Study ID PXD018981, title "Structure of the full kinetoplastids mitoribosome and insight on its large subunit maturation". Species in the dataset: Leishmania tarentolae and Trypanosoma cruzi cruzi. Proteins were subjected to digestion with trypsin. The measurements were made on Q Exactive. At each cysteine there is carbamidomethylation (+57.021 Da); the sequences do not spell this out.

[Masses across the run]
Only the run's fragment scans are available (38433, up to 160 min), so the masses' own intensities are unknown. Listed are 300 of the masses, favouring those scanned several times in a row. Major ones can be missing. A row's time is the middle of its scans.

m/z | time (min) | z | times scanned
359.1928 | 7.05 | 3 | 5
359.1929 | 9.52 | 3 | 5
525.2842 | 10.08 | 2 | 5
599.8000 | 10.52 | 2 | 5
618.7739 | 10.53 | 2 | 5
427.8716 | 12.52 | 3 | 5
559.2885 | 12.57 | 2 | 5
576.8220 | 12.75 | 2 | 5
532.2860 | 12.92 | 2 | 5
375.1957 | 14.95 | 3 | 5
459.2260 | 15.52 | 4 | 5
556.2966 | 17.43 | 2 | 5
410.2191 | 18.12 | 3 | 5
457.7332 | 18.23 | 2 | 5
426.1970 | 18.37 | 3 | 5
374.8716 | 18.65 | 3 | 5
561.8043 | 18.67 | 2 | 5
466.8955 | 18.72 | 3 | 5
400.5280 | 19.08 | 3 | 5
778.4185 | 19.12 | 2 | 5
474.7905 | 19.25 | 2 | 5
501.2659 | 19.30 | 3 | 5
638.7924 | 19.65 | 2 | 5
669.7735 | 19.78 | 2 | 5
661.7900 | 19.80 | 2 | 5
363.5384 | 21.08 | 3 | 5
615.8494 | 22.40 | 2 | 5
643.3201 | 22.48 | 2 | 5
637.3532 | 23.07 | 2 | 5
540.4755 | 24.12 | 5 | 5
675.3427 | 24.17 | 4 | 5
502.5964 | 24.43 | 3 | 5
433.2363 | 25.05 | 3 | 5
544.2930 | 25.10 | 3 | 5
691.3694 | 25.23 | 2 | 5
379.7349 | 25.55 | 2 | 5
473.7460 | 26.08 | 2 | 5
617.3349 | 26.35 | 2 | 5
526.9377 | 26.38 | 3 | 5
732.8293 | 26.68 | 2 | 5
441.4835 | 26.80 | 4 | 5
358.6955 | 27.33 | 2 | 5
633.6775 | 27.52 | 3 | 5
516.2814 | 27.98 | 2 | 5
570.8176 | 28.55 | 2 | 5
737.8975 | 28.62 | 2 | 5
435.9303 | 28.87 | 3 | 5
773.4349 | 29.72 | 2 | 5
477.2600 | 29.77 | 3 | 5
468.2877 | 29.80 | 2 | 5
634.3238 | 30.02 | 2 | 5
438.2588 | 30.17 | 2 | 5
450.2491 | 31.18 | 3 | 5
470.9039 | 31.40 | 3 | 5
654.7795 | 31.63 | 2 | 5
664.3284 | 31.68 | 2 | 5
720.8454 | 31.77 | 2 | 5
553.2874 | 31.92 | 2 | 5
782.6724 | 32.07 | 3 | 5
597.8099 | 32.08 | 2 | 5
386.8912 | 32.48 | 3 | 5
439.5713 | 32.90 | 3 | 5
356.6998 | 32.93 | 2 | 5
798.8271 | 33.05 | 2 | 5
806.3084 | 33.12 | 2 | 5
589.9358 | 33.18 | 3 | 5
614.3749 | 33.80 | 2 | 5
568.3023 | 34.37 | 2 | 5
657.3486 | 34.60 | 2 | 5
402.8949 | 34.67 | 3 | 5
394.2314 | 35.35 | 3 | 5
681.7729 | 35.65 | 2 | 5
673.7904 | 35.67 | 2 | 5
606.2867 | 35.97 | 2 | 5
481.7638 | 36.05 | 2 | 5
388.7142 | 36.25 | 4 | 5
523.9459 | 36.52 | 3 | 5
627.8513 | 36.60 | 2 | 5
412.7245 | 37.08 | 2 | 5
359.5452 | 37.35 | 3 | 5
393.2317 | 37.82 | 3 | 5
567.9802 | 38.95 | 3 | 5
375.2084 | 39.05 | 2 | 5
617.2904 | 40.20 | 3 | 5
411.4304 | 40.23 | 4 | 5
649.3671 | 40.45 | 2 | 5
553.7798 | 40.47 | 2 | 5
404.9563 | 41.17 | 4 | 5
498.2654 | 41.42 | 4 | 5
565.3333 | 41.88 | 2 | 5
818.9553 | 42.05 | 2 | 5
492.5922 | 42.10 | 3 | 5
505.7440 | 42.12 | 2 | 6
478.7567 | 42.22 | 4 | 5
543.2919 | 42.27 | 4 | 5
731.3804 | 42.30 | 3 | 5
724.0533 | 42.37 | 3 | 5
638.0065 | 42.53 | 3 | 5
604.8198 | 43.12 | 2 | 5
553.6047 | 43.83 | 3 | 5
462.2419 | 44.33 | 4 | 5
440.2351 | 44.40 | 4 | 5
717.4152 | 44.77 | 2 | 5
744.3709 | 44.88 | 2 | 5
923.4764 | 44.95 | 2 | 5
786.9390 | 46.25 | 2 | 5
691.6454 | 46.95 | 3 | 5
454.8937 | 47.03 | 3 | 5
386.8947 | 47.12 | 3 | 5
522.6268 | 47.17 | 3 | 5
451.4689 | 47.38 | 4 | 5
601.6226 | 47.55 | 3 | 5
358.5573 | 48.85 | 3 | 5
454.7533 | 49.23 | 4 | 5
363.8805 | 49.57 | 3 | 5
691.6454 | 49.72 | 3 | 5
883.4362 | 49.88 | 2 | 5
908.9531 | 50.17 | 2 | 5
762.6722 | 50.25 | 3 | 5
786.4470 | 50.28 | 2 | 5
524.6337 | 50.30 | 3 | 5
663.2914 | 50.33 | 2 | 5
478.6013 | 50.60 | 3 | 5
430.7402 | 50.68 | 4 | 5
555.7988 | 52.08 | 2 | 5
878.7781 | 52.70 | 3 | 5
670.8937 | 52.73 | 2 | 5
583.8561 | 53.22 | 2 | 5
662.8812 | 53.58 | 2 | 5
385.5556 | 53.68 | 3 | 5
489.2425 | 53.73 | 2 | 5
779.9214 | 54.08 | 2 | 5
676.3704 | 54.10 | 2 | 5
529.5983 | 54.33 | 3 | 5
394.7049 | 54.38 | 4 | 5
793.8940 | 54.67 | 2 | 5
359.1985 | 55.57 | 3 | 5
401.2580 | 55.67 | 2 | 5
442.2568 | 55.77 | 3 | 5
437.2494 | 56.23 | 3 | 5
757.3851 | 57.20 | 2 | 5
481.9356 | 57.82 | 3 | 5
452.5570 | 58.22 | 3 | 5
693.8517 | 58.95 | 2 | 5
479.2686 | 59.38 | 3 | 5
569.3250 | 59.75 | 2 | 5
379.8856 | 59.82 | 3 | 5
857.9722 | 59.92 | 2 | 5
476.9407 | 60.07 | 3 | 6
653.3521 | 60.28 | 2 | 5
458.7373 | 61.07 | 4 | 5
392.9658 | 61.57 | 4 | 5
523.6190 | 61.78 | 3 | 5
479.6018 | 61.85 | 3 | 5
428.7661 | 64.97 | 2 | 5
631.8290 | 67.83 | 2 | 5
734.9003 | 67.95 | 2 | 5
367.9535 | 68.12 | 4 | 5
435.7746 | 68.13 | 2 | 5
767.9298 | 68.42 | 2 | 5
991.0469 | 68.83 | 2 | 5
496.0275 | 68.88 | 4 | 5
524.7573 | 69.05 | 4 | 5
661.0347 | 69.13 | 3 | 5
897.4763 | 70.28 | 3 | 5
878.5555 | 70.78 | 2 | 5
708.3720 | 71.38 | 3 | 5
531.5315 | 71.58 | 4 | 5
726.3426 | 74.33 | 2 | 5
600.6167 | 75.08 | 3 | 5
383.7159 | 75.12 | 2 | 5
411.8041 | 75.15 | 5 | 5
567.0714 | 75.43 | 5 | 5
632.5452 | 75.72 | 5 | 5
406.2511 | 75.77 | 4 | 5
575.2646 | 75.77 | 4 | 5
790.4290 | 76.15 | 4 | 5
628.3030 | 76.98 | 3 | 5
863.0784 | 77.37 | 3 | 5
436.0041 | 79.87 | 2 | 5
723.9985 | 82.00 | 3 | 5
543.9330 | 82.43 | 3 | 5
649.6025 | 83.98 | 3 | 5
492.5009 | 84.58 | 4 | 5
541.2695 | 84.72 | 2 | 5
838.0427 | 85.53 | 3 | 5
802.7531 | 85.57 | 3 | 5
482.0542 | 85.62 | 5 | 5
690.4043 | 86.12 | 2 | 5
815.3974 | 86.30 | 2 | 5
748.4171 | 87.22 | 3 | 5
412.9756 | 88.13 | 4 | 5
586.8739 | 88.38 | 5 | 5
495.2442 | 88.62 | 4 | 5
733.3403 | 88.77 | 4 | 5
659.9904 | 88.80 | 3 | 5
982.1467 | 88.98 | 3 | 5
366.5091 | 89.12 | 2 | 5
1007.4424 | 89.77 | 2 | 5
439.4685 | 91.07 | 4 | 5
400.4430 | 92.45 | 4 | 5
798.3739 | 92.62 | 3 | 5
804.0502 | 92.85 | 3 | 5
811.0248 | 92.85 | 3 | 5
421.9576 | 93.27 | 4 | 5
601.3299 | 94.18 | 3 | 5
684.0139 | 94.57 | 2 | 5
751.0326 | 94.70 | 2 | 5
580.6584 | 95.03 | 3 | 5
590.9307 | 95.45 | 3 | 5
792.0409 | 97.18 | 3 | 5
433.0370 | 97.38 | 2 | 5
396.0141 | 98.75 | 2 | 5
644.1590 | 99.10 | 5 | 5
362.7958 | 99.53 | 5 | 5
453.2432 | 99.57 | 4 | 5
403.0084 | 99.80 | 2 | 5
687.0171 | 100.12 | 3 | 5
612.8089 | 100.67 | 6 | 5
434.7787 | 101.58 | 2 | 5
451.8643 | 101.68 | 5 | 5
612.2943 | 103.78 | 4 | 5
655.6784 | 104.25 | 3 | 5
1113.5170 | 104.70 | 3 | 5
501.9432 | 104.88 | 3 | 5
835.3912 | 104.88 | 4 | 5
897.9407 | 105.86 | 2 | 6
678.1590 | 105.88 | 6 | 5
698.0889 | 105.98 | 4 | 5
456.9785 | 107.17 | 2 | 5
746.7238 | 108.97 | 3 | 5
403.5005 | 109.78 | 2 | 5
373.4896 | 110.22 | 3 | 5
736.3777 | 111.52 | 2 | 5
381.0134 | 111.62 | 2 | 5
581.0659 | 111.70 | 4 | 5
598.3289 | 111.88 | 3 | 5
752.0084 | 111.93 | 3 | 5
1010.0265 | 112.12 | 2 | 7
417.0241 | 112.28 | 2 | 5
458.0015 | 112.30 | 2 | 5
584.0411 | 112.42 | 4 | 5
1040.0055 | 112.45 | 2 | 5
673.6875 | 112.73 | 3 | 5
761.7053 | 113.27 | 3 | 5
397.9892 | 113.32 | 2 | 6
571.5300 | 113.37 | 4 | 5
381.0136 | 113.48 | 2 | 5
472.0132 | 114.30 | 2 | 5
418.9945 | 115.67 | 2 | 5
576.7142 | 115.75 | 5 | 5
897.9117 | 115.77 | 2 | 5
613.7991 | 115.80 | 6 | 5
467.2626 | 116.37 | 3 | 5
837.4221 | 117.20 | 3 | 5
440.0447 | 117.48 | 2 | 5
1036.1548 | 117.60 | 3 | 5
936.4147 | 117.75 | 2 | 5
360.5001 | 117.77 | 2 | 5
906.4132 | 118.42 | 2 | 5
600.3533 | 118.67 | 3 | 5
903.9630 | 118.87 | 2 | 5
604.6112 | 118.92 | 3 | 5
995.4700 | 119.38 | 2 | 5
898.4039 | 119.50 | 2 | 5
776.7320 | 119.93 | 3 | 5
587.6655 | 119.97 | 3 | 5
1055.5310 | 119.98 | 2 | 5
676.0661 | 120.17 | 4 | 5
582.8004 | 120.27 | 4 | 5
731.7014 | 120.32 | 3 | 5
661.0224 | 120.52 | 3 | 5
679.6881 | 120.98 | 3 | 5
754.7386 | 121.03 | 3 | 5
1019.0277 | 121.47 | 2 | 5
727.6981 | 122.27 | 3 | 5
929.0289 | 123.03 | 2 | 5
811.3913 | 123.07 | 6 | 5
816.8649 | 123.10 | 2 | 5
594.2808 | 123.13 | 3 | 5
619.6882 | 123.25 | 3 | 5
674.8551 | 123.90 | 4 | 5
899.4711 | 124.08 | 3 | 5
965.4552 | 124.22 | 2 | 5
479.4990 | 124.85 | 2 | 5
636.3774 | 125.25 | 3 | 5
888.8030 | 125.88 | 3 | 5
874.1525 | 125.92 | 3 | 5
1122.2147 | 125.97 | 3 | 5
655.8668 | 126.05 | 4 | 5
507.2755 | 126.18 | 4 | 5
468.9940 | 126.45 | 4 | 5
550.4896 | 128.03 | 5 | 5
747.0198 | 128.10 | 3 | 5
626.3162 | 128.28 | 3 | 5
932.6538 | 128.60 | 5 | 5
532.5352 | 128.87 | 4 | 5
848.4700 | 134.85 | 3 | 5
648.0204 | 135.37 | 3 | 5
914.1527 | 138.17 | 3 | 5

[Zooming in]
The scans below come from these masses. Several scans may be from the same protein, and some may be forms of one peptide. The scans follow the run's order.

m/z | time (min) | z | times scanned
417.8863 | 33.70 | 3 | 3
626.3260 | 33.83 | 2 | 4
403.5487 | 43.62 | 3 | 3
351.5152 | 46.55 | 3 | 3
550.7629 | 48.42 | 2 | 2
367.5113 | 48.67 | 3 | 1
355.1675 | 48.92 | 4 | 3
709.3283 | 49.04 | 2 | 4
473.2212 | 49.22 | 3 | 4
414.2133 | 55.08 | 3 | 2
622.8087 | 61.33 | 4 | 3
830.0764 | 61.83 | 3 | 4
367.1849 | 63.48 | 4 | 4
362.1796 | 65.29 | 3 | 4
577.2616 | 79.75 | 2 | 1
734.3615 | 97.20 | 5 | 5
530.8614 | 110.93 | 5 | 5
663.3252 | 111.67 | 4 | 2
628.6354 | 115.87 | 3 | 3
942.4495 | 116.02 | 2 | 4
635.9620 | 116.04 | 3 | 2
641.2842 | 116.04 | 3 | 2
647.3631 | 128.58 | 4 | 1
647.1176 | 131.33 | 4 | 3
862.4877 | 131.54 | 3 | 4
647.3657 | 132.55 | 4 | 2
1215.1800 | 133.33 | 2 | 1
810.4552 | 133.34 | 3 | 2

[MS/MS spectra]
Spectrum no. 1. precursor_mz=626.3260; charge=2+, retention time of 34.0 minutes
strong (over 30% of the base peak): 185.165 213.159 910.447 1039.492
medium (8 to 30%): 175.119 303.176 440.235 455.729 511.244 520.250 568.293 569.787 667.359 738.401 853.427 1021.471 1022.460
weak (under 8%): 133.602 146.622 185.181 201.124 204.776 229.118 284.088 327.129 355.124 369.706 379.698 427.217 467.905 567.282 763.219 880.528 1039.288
Suggested sequence: LVEGDAVQHQR
Confidence: 99%
Annotation: 175.119 = y1, 185.165 = a2, 201.124 = internal VE-CO, 213.159 = b2, 229.118 = internal VE, 303.176 = y2, 369.706 = y6^2+, 427.217 = y7^2+, 440.235 = y3, 455.729 = y8^2+, 511.244 = y9-H2O^2+, 520.250 = y9^2+, 567.282 = b6-H2O, 568.293 = y4, 569.787 = y10^2+, 667.359 = y5, 738.401 = y6, 853.427 = y7, 910.447 = y8, 1021.471 = y9-H2O, 1022.460 = y9-NH3, 1039.492 = y9

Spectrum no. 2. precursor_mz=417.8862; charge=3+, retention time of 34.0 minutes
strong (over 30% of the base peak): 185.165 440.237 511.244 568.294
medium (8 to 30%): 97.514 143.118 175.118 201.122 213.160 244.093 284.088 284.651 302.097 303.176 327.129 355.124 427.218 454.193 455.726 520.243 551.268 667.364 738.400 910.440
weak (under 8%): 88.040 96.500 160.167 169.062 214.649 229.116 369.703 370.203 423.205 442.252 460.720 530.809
Same neutral mass as scan 1, at another charge and at about the same time. The peaks in common include that scan's y4, y5, y6, y6^2+, y7^2+, y8, y8^2+ and y9^2+.
Suggested sequence: LVEGDAVQHQR
Confidence: 99%
Annotation: 88.040 = immonium D, 175.118 = y1, 185.165 = a2, 201.122 = internal VE-CO, 213.160 = b2, 229.116 = internal VE, 244.093 = internal GDA, 284.088 = internal EGD-H2O, 284.651 = y4^2+, 302.097 = internal EGD, 303.176 = y2, 369.703 = y6^2+, 423.205 = y3-NH3, 427.218 = y7^2+, 440.237 = y3, 455.726 = y8^2+, 511.244 = y9-H2O^2+, 520.243 = y9^2+, 551.268 = y4-NH3, 568.294 = y4, 667.364 = y5, 738.400 = y6, 910.440 = y8

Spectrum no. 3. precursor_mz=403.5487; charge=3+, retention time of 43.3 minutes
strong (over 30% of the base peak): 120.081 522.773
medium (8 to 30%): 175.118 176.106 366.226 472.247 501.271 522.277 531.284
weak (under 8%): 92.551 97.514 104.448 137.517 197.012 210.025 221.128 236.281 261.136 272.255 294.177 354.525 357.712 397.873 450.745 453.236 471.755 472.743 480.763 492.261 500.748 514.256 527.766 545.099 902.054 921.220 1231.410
Suggested sequence: FTNDRLMRR
Confidence: 70%
Could also be: something else (confidence 30%)
Annotation: 120.081 = immonium F, 175.118 = y1, 221.128 = a2, 354.525 = y8^3+, 357.712 = y5-NH3^2+, 366.226 = y5^2+, 397.873 = prec-NH3^3+, 471.755 = y7-H2O^2+, 472.247 = y7-NH3^2+, 480.763 = y7^2+, 522.277 = y8-H2O^2+, 522.773 = y8-NH3^2+, 531.284 = y8^2+

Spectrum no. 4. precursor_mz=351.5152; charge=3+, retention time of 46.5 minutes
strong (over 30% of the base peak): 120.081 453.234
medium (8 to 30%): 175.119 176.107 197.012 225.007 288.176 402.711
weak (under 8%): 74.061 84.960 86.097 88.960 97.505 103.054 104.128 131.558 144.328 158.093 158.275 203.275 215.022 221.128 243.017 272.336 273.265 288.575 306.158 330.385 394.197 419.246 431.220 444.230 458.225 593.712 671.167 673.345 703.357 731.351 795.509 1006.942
Suggested sequence: FTNDRLMR
Confidence: 99%
Annotation: 74.061 = immonium T, 86.097 = immonium L/I, 120.081 = immonium F, 158.093 = y1-NH3, 175.119 = y1, 221.128 = a2, 288.176 = y4^2+, 306.158 = y2, 394.197 = y6-NH3^2+, 402.711 = y6^2+, 419.246 = y3, 444.230 = y7-H2O^2+, 453.234 = y7^2+, 673.345 = y5-NH3

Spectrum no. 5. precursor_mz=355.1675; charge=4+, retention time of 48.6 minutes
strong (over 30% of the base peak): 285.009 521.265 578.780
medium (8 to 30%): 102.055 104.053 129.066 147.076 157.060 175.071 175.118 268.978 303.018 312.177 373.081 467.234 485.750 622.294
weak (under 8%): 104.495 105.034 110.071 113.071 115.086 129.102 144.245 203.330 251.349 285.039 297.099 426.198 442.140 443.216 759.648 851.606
Suggested sequence: SSSDAIREEMHR
Confidence: 99%
Annotation: 102.055 = immonium E, 104.053 = immonium M, 110.071 = immonium H, 147.076 = a2, 157.060 = b2-H2O, 175.071 = b2, 175.118 = y1, 312.177 = y2, 443.216 = y3, 485.750 = y7^2+, 521.265 = y8^2+, 578.780 = y9^2+, 622.294 = y10^2+

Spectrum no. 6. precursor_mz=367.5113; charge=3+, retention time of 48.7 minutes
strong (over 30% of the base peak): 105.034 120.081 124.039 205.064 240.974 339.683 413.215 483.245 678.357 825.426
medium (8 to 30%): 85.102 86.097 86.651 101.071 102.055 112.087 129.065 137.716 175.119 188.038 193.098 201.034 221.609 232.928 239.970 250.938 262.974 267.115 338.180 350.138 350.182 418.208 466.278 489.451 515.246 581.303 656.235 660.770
Suggested sequence: AGM(ox)FPDKYR
Confidence: 99%
Annotation: 101.071 = a2, 112.087 = immonium R-NH3, 120.081 = immonium F, 129.065 = b2, 175.119 = y1, 205.064 = internal GM(ox), 338.180 = y2, 339.683 = y5^2+, 413.215 = y6^2+, 466.278 = y3, 483.245 = y8-CH4SO^2+, 515.246 = y8^2+, 581.303 = y4, 678.357 = y5, 825.426 = y6

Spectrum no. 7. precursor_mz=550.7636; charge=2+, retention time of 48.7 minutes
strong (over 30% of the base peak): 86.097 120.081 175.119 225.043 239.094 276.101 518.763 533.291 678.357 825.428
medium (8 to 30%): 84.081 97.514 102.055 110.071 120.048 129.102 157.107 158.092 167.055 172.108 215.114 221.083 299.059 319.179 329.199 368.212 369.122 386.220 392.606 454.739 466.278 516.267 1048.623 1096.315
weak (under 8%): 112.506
Same neutral mass as scan 6, in a different charge state and at about the same time. Shared peaks include that scan's y1, y3, y5 and y6.
Suggested sequence: AGM(ox)FPDKYR
Confidence: 98%
Annotation: 84.081 = immonium K-NH3, 120.081 = immonium F, 157.107 = y1-H2O, 158.092 = y1-NH3, 175.119 = y1, 276.101 = b3, 466.278 = y3, 518.763 = prec-CH4SO^2+, 678.357 = y5, 825.428 = y6

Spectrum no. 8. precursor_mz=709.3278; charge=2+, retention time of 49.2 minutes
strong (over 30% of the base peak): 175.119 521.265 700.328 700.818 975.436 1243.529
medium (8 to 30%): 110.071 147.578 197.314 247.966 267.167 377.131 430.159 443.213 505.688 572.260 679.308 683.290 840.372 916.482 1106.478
The same neutral mass as scan 5, at another charge. Recurring here: that scan's y1, y3 and y8^2+.
Suggested sequence: SSSDAIREEMHR
Confidence: 90%
Annotation: 110.071 = immonium H, 175.119 = y1, 377.131 = b4, 430.159 = b5-H2O, 443.213 = y3, 521.265 = y8^2+, 572.260 = y4, 683.290 = y5-H2O, 700.328 = prec-H2O^2+, 700.818 = prec-NH3^2+, 840.372 = y6-NH3, 975.436 = b9, 1106.478 = b10, 1243.529 = b11

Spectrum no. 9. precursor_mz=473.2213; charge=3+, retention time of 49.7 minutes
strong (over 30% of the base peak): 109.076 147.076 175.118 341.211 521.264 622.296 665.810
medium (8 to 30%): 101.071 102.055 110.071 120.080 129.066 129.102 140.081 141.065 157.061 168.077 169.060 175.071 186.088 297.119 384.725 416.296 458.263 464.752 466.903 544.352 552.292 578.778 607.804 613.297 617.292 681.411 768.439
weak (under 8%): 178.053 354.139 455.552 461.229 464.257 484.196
The same neutral mass as scan 5, in a different charge state. Recurring here: scan 5's b2, y1, y8^2+, y9^2+ and y10^2+.
Suggested sequence: SSSDAIREEMHR
Confidence: 90%
Annotation: 102.055 = immonium E, 110.071 = immonium H, 147.076 = a2, 157.061 = b2-H2O, 175.071 = b2, 175.118 = y1, 521.264 = y8^2+, 578.778 = y9^2+, 622.296 = y10^2+, 665.810 = y11^2+

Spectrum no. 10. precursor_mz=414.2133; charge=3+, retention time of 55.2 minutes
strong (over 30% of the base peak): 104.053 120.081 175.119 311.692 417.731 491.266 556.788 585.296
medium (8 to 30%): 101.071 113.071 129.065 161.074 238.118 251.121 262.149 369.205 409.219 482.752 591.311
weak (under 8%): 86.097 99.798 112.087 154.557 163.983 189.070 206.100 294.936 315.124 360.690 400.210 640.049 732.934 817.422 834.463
Relative to scan 6, this peptide measures about 140.11 Da heavier. Recurring here: that scan's b2 and y1. Moved by the same mass, divided by the ion's charge: scan 6's y8^2+ to 585.296 (y9^2+ here).
Suggested sequence: AGMFPDKYRR
Confidence: 99%
Annotation: 101.071 = a2, 104.053 = immonium M, 112.087 = immonium R-NH3, 120.081 = immonium F, 129.065 = b2, 161.074 = internal GM-CO, 175.119 = y1, 189.070 = internal GM, 311.692 = y4^2+, 360.690 = y5-NH3^2+, 369.205 = y5^2+, 409.219 = y6-NH3^2+, 417.731 = y6^2+, 482.752 = y7-NH3^2+, 491.266 = y7^2+, 556.788 = y8^2+, 585.296 = y9^2+, 817.422 = y6-NH3, 834.463 = y6

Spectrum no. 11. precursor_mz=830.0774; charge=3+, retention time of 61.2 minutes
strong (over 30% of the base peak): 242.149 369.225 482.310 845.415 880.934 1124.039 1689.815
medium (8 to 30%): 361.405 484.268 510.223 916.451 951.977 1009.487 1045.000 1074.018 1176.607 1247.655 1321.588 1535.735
Suggested sequence: LQTGADAAAPTEDAGGAKEHDIPPR
Confidence: 90%
Annotation: 242.149 = b2, 369.225 = y3, 482.310 = y4, 845.415 = y16^2+, 880.934 = y17^2+, 916.451 = y18^2+, 951.977 = y19^2+, 1009.487 = y20^2+, 1045.000 = y21^2+, 1124.039 = y23^2+, 1176.607 = y11, 1247.655 = y12, 1689.815 = y16

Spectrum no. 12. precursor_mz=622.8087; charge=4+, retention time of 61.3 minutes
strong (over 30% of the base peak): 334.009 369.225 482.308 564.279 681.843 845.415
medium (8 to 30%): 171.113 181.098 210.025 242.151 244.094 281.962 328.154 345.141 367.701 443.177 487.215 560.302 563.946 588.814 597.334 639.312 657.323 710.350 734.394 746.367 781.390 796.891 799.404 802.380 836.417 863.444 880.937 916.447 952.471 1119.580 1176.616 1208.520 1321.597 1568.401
The same neutral mass as scan 11, at another charge and at about the same time. The peaks in common include that scan's b2, y3, y4, y11, y16^2+, y17^2+ and y18^2+.
Suggested sequence: LQTGADAAAPTEDAGGAKEHDIPPR
Confidence: 99%
Annotation: 242.151 = b2, 244.094 = internal GAD, 328.154 = internal PTE, 345.141 = internal TGAD, 367.701 = y6^2+, 369.225 = y3, 443.177 = internal PTED, 482.308 = y4, 560.302 = y10^2+, 563.946 = y16^3+, 564.279 = y16^3+ 13C, 588.814 = y11^2+, 597.334 = y5, 639.312 = b7-H2O, 657.323 = b7, 681.843 = y13^2+, 710.350 = b8-H2O, 734.394 = y6, 746.367 = y14^2+, 781.390 = b9-H2O, 796.891 = y15^2+, 799.404 = b9, 836.417 = y16-H2O^2+, 845.415 = y16^2+, 863.444 = y7, 880.937 = y17^2+, 916.447 = y18^2+, 1119.580 = y10, 1176.616 = y11

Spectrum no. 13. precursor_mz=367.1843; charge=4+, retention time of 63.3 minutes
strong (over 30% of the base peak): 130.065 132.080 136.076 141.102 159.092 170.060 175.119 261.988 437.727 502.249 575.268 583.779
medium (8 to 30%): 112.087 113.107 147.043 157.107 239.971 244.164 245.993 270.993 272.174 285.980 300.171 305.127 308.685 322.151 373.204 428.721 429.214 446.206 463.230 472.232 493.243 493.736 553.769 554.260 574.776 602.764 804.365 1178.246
Suggested sequence: IWYEEEERRR
Confidence: 99%
Annotation: 112.087 = immonium R-NH3, 136.076 = immonium Y, 157.107 = y1-H2O, 159.092 = immonium W, 175.119 = y1, 244.164 = y3^2+, 272.174 = a2, 300.171 = b2, 308.685 = y4^2+, 373.204 = y5^2+, 428.721 = y6-H2O^2+, 429.214 = y6-NH3^2+, 437.727 = y6^2+, 463.230 = b3, 493.243 = y7-H2O^2+, 493.736 = y7-NH3^2+, 502.249 = y7^2+, 574.776 = y8-H2O^2+, 575.268 = y8-NH3^2+, 583.779 = y8^2+

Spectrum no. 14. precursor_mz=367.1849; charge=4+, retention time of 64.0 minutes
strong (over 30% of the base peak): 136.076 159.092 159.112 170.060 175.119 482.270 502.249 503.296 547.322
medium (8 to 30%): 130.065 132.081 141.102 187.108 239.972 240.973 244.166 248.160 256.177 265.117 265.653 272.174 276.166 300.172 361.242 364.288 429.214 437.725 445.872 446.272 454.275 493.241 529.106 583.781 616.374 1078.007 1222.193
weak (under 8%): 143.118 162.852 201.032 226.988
The same precursor as scan 13. Shared peaks include scan 13's b2, y1, y3^2+, y6^2+, y7^2+ and y8^2+.
Suggested sequence: IWYEEEERRR
Confidence: 99%
Annotation: 136.076 = immonium Y, 159.092 = immonium W, 175.119 = y1, 244.166 = y3^2+, 272.174 = a2, 300.172 = b2, 429.214 = y6-NH3^2+, 437.725 = y6^2+, 493.241 = y7-H2O^2+, 502.249 = y7^2+, 583.781 = y8^2+, 616.374 = y4

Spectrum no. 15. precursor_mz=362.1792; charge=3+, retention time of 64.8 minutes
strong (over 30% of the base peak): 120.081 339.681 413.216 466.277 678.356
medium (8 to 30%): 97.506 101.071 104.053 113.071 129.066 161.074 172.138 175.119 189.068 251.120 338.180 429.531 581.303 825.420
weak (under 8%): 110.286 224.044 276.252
Against scan 6, this peptide measures about 16.00 Da lighter. The peaks in common include that scan's y1, y2, y3, y4, y5, y5^2+, y6 and y6^2+.
Suggested sequence: AGMFPDKYR
Confidence: 99%
Annotation: 101.071 = a2, 104.053 = immonium M, 120.081 = immonium F, 129.066 = b2, 161.074 = internal GM-CO, 175.119 = y1, 189.068 = internal GM, 338.180 = y2, 339.681 = y5^2+, 413.216 = y6^2+, 466.277 = y3, 581.303 = y4, 678.356 = y5, 825.420 = y6

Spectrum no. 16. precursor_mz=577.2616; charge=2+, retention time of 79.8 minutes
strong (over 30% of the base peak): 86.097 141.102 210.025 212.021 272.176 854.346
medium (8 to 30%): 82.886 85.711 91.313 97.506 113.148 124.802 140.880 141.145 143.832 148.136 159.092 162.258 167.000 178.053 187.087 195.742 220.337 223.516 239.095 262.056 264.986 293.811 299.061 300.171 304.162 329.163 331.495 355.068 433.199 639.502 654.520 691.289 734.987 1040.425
Suggested sequence: IWYEEEER
Confidence: 99%
Annotation: 86.097 = immonium L/I, 159.092 = immonium W, 272.176 = a2, 300.171 = b2, 304.162 = y2, 433.199 = y3, 691.289 = y5, 854.346 = y6, 1040.425 = y7

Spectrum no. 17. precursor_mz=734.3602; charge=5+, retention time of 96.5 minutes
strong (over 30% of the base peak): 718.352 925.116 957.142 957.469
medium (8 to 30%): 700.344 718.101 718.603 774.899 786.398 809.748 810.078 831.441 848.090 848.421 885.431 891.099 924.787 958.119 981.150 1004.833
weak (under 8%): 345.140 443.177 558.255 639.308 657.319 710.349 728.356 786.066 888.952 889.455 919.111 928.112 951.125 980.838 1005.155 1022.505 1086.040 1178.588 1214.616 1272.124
Compared with scan 12, the neutral mass is about 1179.56 Da heavier. Recurring here: that scan's b7. Shifted by that mass, divided by the ion's charge: scan 12's y6^2+ to 957.469 (y16^2+ here), y11^2+ to 1178.588 (y21^2+ here), y16^3+ to 957.142 (y26^3+ here).
Suggested sequence: LQTGADAAAPTEDAGGAKEHDIPPRVLGNDYFQSR
Confidence: 90%
Annotation: 345.140 = internal TGAD, 443.177 = internal PTED, 639.308 = b7-H2O, 657.319 = b7, 700.344 = y5, 710.349 = b8-H2O, 728.356 = b8, 774.899 = y13^2+, 786.066 = y21^3+, 786.398 = y21^3+ 13C, 809.748 = y22^3+, 810.078 = y22^3+ 13C, 831.441 = y14^2+, 848.090 = y23^3+, 848.421 = y23^3+ 13C, 888.952 = y15^2+, 889.455 = y15^2+ 13C, 891.099 = y24^3+, 924.787 = y25^3+, 925.116 = y25^3+ 13C, 957.142 = y26^3+, 957.469 = y16^2+, 1086.040 = y18^2+, 1178.588 = y21^2+

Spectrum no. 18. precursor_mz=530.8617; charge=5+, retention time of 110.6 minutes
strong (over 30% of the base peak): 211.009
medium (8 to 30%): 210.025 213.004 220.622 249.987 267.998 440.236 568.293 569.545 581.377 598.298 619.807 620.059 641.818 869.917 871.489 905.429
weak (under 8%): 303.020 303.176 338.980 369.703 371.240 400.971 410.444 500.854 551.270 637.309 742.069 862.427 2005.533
Against scan 1, this peptide measures about 1398.63 Da heavier. Shared peaks include that scan's y2, y3, y4 and y6^2+.
Suggested sequence: SSSDAIREEMHRLVEGDAVQHQR
Confidence: 60%
Could also be: something else (confidence 40%)
Annotation: 220.622 = y3^2+, 303.176 = y2, 369.703 = y6^2+, 440.236 = y3, 551.270 = y4-NH3, 568.293 = y4

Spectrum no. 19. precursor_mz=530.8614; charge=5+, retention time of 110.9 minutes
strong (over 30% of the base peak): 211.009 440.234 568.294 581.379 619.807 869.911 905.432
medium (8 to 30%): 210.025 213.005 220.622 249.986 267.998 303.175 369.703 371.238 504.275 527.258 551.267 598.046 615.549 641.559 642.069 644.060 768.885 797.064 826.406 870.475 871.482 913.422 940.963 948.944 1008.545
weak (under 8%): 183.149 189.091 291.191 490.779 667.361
Relative to scan 1, this peptide measures about 1398.63 Da heavier. The peaks in common include scan 1's y2, y3, y4, y5 and y6^2+.
Suggested sequence: SSSDAIREEMHRLVEGDAVQHQR
Confidence: 90%
Annotation: 220.622 = y3^2+, 303.175 = y2, 369.703 = y6^2+, 440.234 = y3, 527.258 = prec-H2O^5+, 551.267 = y4-NH3, 568.294 = y4, 667.361 = y5, 797.064 = y20^3+

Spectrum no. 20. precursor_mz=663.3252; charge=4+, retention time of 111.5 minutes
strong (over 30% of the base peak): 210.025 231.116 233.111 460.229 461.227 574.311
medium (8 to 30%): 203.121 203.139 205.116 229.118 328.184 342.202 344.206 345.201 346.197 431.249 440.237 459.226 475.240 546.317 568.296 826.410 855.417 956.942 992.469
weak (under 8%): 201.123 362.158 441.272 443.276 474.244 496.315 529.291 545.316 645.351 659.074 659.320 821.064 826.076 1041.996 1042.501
Suggested sequence: SSSDAIREEMHRLVEGDAVQHQR
Confidence: 60%
Could also be: something else (confidence 40%)
Annotation: 440.237 = y3, 568.296 = y4, 659.074 = prec-NH3^4+, 659.320 = prec-NH3^4+ 13C, 826.076 = b22^3+, 826.410 = b22^3+ 13C, 956.942 = b17^2+, 992.469 = b18^2+, 1041.996 = b19^2+, 1042.501 = b19^2+ 13C

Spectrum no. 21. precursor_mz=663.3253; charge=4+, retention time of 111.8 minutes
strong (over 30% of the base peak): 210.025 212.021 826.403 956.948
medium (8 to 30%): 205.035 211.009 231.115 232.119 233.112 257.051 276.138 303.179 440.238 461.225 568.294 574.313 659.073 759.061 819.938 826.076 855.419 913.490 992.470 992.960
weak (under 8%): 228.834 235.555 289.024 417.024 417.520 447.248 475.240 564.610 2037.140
Same neutral mass as scan 19, in a different charge state. The peaks in common include scan 19's y2, y3 and y4.
Suggested sequence: SSSDAIREEMHRLVEGDAVQHQR
Confidence: 90%
Annotation: 276.138 = y4-NH3^2+, 303.179 = y2, 440.238 = y3, 568.294 = y4, 659.073 = prec-NH3^4+, 826.076 = y21^3+, 826.403 = y21^3+ 13C, 956.948 = b17^2+, 992.470 = b18^2+

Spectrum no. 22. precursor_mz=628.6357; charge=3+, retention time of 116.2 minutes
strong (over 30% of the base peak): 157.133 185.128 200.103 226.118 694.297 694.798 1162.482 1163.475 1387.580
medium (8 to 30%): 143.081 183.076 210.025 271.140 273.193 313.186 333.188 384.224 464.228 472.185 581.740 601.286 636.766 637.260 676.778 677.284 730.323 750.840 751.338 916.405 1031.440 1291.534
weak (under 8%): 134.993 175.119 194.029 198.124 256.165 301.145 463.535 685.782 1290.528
Suggested sequence: IAAQLPQMDWEHMSAR
Confidence: 99%
Annotation: 143.081 = internal AA, 157.133 = a2, 175.119 = y1, 185.128 = b2, 198.124 = internal PQ-CO, 200.103 = internal AQ, 226.118 = internal PQ, 256.165 = b3, 271.140 = internal AAQ, 301.145 = y5^2+, 313.186 = internal AQL, 333.188 = y3, 384.224 = b4, 464.228 = y4, 472.185 = internal PQMD, 581.740 = y9^2+, 601.286 = y5, 636.766 = y10-H2O^2+, 637.260 = y10-NH3^2+, 685.782 = y11-NH3^2+, 694.297 = y11^2+, 694.798 = y11^2+ 13C, 730.323 = y6, 750.840 = y12^2+, 751.338 = y12^2+ 13C, 916.405 = y7, 1031.440 = y8, 1162.482 = y9, 1163.475 = y9 13C, 1290.528 = y10, 1291.534 = y10 13C, 1387.580 = y11

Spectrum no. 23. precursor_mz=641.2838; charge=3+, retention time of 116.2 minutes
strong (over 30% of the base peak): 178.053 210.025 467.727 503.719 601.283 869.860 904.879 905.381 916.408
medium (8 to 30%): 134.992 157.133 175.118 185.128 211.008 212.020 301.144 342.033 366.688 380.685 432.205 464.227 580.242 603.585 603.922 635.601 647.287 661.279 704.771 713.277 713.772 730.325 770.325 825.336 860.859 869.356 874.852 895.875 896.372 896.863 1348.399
Compared with scan 22, the neutral mass is about 37.94 Da heavier. Recurring here: scan 22's b2, y1, y4, y5, y5^2+, y6 and y7. Moved by the same mass, divided by the ion's charge: scan 22's y11^2+ to 713.277.
Suggested sequence: IAAQLPQMDWEHMSAR with a calcium ion in place of two protons (+37.947 Da); the site is not settled
Confidence: 90%
Annotation: 157.133 = a2, 175.118 = y1, 185.128 = b2, 301.144 = y5^2+, 464.227 = y4, 601.283 = y5, 603.585 = y15^3+, 603.922 = y15^3+ 13C, 635.601 = prec-NH3^3+, 713.277 = y11^2+, 730.325 = y6, 825.336 = y13-NH3^2+, 860.859 = y14-NH3^2+, 869.356 = y14^2+, 869.860 = y14^2+ 13C, 895.875 = y15-H2O^2+, 896.372 = y15-NH3^2+, 904.879 = y15^2+, 905.381 = y15^2+ 13C, 916.408 = y7

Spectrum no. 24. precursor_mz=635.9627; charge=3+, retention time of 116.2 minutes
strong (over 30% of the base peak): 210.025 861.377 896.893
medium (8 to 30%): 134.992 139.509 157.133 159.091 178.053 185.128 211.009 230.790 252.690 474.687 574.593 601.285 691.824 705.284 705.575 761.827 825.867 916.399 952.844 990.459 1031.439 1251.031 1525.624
Suggested sequence: IAAQLPQMDWEHMSAR + a sodium ion in place of a proton (+21.982 Da) (site open)
Confidence: 40%
Could also be: something else (confidence 60%)
Annotation: 157.133 = a2, 159.091 = immonium W, 185.128 = b2, 601.285 = y5, 705.284 = y11^2+, 761.827 = y12^2+, 825.867 = y13^2+, 861.377 = y14^2+, 896.893 = y15^2+, 916.399 = y7, 990.459 = b9

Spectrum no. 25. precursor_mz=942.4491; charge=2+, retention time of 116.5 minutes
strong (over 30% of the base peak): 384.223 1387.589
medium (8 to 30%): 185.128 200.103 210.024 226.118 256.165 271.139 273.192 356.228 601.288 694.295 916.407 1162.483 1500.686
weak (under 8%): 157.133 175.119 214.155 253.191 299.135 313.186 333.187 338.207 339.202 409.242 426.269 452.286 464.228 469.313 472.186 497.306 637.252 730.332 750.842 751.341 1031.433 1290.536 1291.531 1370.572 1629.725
The same neutral mass as scan 22, at another charge and at about the same time. The peaks in common include scan 22's y6, y7, y8, y9, y10, y11, y11^2+ and y12^2+.
Suggested sequence: IAAQLPQMDWEHMSAR
Confidence: 99%
Annotation: 157.133 = a2, 175.119 = y1, 185.128 = b2, 200.103 = internal AQ, 226.118 = internal PQ, 256.165 = b3, 271.139 = internal AAQ, 313.186 = internal AQL, 333.187 = y3, 339.202 = internal QLP, 356.228 = a4, 384.223 = b4, 464.228 = y4, 469.313 = a5, 472.186 = internal PQMD, 497.306 = b5, 601.288 = y5, 637.252 = y10-NH3^2+, 694.295 = y11^2+, 730.332 = y6, 750.842 = y12^2+, 751.341 = y12^2+ 13C, 916.407 = y7, 1031.433 = y8, 1162.483 = y9, 1290.536 = y10, 1291.531 = y10 13C, 1370.572 = y11-NH3, 1387.589 = y11, 1500.686 = y12

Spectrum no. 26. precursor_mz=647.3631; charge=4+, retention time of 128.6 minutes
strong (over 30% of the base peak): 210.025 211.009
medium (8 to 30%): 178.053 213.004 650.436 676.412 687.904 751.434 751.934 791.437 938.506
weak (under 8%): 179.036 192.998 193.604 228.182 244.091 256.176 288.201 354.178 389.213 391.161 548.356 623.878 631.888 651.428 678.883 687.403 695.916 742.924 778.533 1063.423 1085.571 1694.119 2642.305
Suggested sequence: RVPALLKPQQGGQQFFN(deam)QFLIR
Confidence: 90%
Annotation: 228.182 = a2, 256.176 = b2, 288.201 = y2, 354.178 = internal PQQ, 391.161 = internal FN(deam)Q, 548.356 = y4, 650.436 = b6, 676.412 = y5, 678.883 = b13-NH3^2+, 687.403 = b13^2+, 742.924 = b14-NH3^2+, 751.434 = b14^2+, 751.934 = b14^2+ 13C, 778.533 = b7, 791.437 = y6, 938.506 = y7, 1085.571 = y8

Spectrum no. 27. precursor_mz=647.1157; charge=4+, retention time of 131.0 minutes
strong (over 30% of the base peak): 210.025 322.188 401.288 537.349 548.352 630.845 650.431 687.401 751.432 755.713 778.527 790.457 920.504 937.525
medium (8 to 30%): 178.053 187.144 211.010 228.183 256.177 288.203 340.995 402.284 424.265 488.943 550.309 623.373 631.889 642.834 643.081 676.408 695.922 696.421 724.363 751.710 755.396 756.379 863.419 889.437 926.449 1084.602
Relative to scan 26, the neutral mass is about 0.99 Da lighter. The peaks in common include that scan's b2, b6, b7, b13^2+, b14^2+, y2, y4 and y5. Shifted by that mass: that scan's y6 to 790.457, y7 to 937.525, y8 to 1084.602.
Suggested sequence: RVPALLKPQQGGQQFFNQFLIR
Confidence: 99%
Annotation: 228.183 = a2, 256.177 = b2, 288.203 = y2, 401.288 = y3, 424.265 = b4, 537.349 = b5, 548.352 = y4, 550.309 = b15^3+, 623.373 = b12^2+, 650.431 = b6, 676.408 = y5, 687.401 = b13^2+, 751.432 = b14^2+, 778.527 = b7, 790.457 = y6, 920.504 = y7-NH3, 937.525 = y7, 1084.602 = y8

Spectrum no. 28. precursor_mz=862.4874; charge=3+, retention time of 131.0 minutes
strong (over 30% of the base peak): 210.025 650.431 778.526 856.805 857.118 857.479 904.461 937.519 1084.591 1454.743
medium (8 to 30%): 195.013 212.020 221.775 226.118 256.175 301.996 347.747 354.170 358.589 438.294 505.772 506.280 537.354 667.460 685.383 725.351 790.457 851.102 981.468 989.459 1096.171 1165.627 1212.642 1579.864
The same neutral mass as scan 27, at another charge and at about the same time. Shared peaks include scan 27's b2, b5, b6, b7, y6, y7 and y8.
Suggested sequence: RVPALLKPQQGGQQFFNQFLIR
Confidence: 90%
Annotation: 226.118 = internal PQ, 256.175 = b2, 438.294 = b8^2+, 537.354 = b5, 650.431 = b6, 778.526 = b7, 790.457 = y6, 856.805 = prec-NH3^3+, 904.461 = y15^2+, 937.519 = y7, 1084.591 = y8, 1165.627 = y20^2+, 1212.642 = y9, 1454.743 = y12

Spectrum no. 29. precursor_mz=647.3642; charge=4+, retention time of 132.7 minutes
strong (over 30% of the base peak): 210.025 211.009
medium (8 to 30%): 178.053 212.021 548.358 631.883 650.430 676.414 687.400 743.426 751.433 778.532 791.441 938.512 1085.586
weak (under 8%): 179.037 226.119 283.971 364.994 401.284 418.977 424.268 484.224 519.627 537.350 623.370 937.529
The same precursor as scan 26, but 4 min later. The peaks in common include that scan's b7, b13^2+, b14^2+, y4, y5, y6, y7 and y8.
Suggested sequence: RVPALLKPQQGGQQFFN(deam)QFLIR
Confidence: 98%
Annotation: 401.284 = y3, 424.268 = b4, 537.350 = b5, 548.358 = y4, 623.370 = b12^2+, 650.430 = b6, 676.414 = y5, 687.400 = b13^2+, 751.433 = b14^2+, 778.532 = b7, 791.441 = y6, 938.512 = y7, 1085.586 = y8

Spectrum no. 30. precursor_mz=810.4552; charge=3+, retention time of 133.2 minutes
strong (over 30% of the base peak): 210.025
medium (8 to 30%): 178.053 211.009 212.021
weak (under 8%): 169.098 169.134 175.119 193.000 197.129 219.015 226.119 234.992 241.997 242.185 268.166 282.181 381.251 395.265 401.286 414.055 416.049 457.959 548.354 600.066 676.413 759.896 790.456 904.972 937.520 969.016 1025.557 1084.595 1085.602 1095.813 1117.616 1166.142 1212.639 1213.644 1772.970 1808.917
Compared with scan 27, this peptide measures about 156.09 Da lighter. Shared peaks include scan 27's y3, y4, y5, y6, y7 and y8. Shifted by that mass: that scan's b5 to 381.251 (b4 here).
Suggested sequence: VPALLKPQQGGQQFFNQFLIR
Confidence: 99%
Annotation: 169.134 = a2, 175.119 = y1, 197.129 = b2, 268.166 = b3, 381.251 = b4, 401.286 = y3, 548.354 = y4, 676.413 = y5, 790.456 = y6, 937.520 = y7, 1084.595 = y8, 1085.602 = y8 13C, 1212.639 = y9, 1213.644 = y9 13C

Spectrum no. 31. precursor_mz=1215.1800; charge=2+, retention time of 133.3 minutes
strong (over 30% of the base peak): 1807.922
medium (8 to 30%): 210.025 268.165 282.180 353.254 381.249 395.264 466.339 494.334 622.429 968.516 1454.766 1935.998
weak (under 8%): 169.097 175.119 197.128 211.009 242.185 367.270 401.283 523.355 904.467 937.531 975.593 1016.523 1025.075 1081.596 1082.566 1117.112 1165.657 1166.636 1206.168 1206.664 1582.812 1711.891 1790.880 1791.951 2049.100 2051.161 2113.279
Same neutral mass as scan 30, in a different charge state and at about the same time. Shared peaks include scan 30's b2, b3, b4, y1, y3 and y7.
Suggested sequence: VPALLKPQQGGQQFFNQFLIR
Confidence: 99%
Annotation: 169.097 = internal PA, 175.119 = y1, 197.128 = b2, 242.185 = internal LK, 268.165 = b3, 282.180 = internal PAL, 353.254 = a4, 381.249 = b4, 395.264 = internal PALL, 401.283 = y3, 466.339 = a5, 494.334 = b5, 622.429 = b6, 904.467 = y15^2+, 937.531 = y7, 968.516 = y16^2+, 975.593 = b9, 1081.596 = y18^2+, 1117.112 = y19^2+, 1206.168 = prec-H2O^2+, 1206.664 = prec-NH3^2+, 1454.766 = y12, 1582.812 = y13, 1790.880 = y15-NH3, 1807.922 = y15, 1935.998 = y16, 2049.100 = y17

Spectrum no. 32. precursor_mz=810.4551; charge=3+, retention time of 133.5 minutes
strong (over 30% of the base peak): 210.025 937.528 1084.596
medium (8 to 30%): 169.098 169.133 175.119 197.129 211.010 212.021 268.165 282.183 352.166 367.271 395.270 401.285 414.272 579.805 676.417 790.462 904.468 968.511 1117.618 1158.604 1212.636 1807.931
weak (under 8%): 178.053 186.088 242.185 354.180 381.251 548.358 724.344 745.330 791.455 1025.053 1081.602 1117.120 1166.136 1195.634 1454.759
The same precursor as scan 30 and at about the same time. Shared peaks include scan 30's b4, y1, y3, y4, y5, y6, y7 and y8.
Suggested sequence: VPALLKPQQGGQQFFNQFLIR
Confidence: 99%
Annotation: 169.098 = internal PA, 169.133 = a2, 175.119 = y1, 186.088 = internal QG, 197.129 = b2, 242.185 = internal LK, 268.165 = b3, 282.183 = internal PAL, 354.180 = internal PQQ, 381.251 = b4, 401.285 = y3, 548.358 = y4, 676.417 = y5, 790.462 = y6, 904.468 = y15^2+, 937.528 = y7, 968.511 = y16^2+, 1025.053 = y17^2+, 1081.602 = y18^2+, 1084.596 = y8, 1117.120 = y19^2+, 1117.618 = y19^2+ 13C, 1195.634 = y9-NH3, 1454.759 = y12, 1807.931 = y15

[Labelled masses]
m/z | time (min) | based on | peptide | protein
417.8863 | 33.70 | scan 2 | LVEGDAVQHQR | Uncharacterized protein (A0A2V2XA37)
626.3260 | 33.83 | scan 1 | LVEGDAVQHQR | Uncharacterized protein (A0A2V2XA37)
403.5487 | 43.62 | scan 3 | FTNDRLMRR (uncertain) | Uncharacterized protein (A0A2V2XA37), if the peptide is right
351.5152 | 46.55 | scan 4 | FTNDRLMR | Uncharacterized protein (A0A2V2XA37)
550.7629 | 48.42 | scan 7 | AGM(ox)FPDKYR | Uncharacterized protein (A0A2V2XA37)
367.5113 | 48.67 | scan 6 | AGM(ox)FPDKYR | Uncharacterized protein (A0A2V2XA37)
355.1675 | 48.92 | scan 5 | SSSDAIREEMHR | Uncharacterized protein (A0A2V2XA37)
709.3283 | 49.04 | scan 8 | SSSDAIREEMHR | Uncharacterized protein (A0A2V2XA37)
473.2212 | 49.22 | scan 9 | SSSDAIREEMHR | Uncharacterized protein (A0A2V2XA37)
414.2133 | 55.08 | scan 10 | AGMFPDKYRR | Uncharacterized protein (A0A2V2XA37)
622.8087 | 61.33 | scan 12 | LQTGADAAAPTEDAGGAKEHDIPPR | Uncharacterized protein (A0A2V2XA37)
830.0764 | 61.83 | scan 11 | LQTGADAAAPTEDAGGAKEHDIPPR | Uncharacterized protein (A0A2V2XA37)
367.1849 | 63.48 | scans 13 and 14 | IWYEEEERRR | Uncharacterized protein (A0A2V2XA37)
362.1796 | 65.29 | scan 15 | AGMFPDKYR | Uncharacterized protein (A0A2V2XA37)
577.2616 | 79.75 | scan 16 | IWYEEEER | Uncharacterized protein (A0A2V2XA37)
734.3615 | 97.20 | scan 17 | LQTGADAAAPTEDAGGAKEHDIPPRVLGNDYFQSR | Uncharacterized protein (A0A2V2XA37)
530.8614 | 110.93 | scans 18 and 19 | SSSDAIREEMHRLVEGDAVQHQR | Uncharacterized protein (A0A2V2XA37)
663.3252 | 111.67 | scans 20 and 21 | SSSDAIREEMHRLVEGDAVQHQR | Uncharacterized protein (A0A2V2XA37)
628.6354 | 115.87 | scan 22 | IAAQLPQMDWEHMSAR | Uncharacterized protein (A0A2V2XA37)
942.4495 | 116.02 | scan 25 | IAAQLPQMDWEHMSAR | Uncharacterized protein (A0A2V2XA37)
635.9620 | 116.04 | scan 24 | IAAQLPQMDWEHMSAR with a sodium ion in place of a proton (+21.982 Da); the site is not settled (only a guess) | Uncharacterized protein (A0A2V2XA37), if the peptide is right
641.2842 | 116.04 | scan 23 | IAAQLPQMDWEHMSAR, carrying a calcium ion in place of two protons (+37.947 Da) at an undetermined site | Uncharacterized protein (A0A2V2XA37)
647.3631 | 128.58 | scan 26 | RVPALLKPQQGGQQFFN(deam)QFLIR | Uncharacterized protein (A0A2V2XA37)
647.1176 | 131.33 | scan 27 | RVPALLKPQQGGQQFFNQFLIR | Uncharacterized protein (A0A2V2XA37)
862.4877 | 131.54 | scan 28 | RVPALLKPQQGGQQFFNQFLIR | Uncharacterized protein (A0A2V2XA37)
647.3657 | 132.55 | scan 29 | RVPALLKPQQGGQQFFN(deam)QFLIR | Uncharacterized protein (A0A2V2XA37)
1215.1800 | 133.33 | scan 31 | VPALLKPQQGGQQFFNQFLIR | Uncharacterized protein (A0A2V2XA37)
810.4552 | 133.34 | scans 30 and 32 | VPALLKPQQGGQQFFNQFLIR | Uncharacterized protein (A0A2V2XA37)

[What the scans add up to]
- Scans 1, 2, 4, 5, 6, 7, 8, 9, 10, 11, 12, 13, 14, 15, 16, 17, 19, 21, 22, 23, 25, 26, 27, 28, 29, 30, 31 and 32: 13 peptides of Uncharacterized protein (C3747_19g297, A0A2V2XA37, Trypanosoma cruzi). These scans cover residues 17-55, 69-107 and 113-157 of its 325 residues. Scans 3, 18, 20 and 24 may belong here too.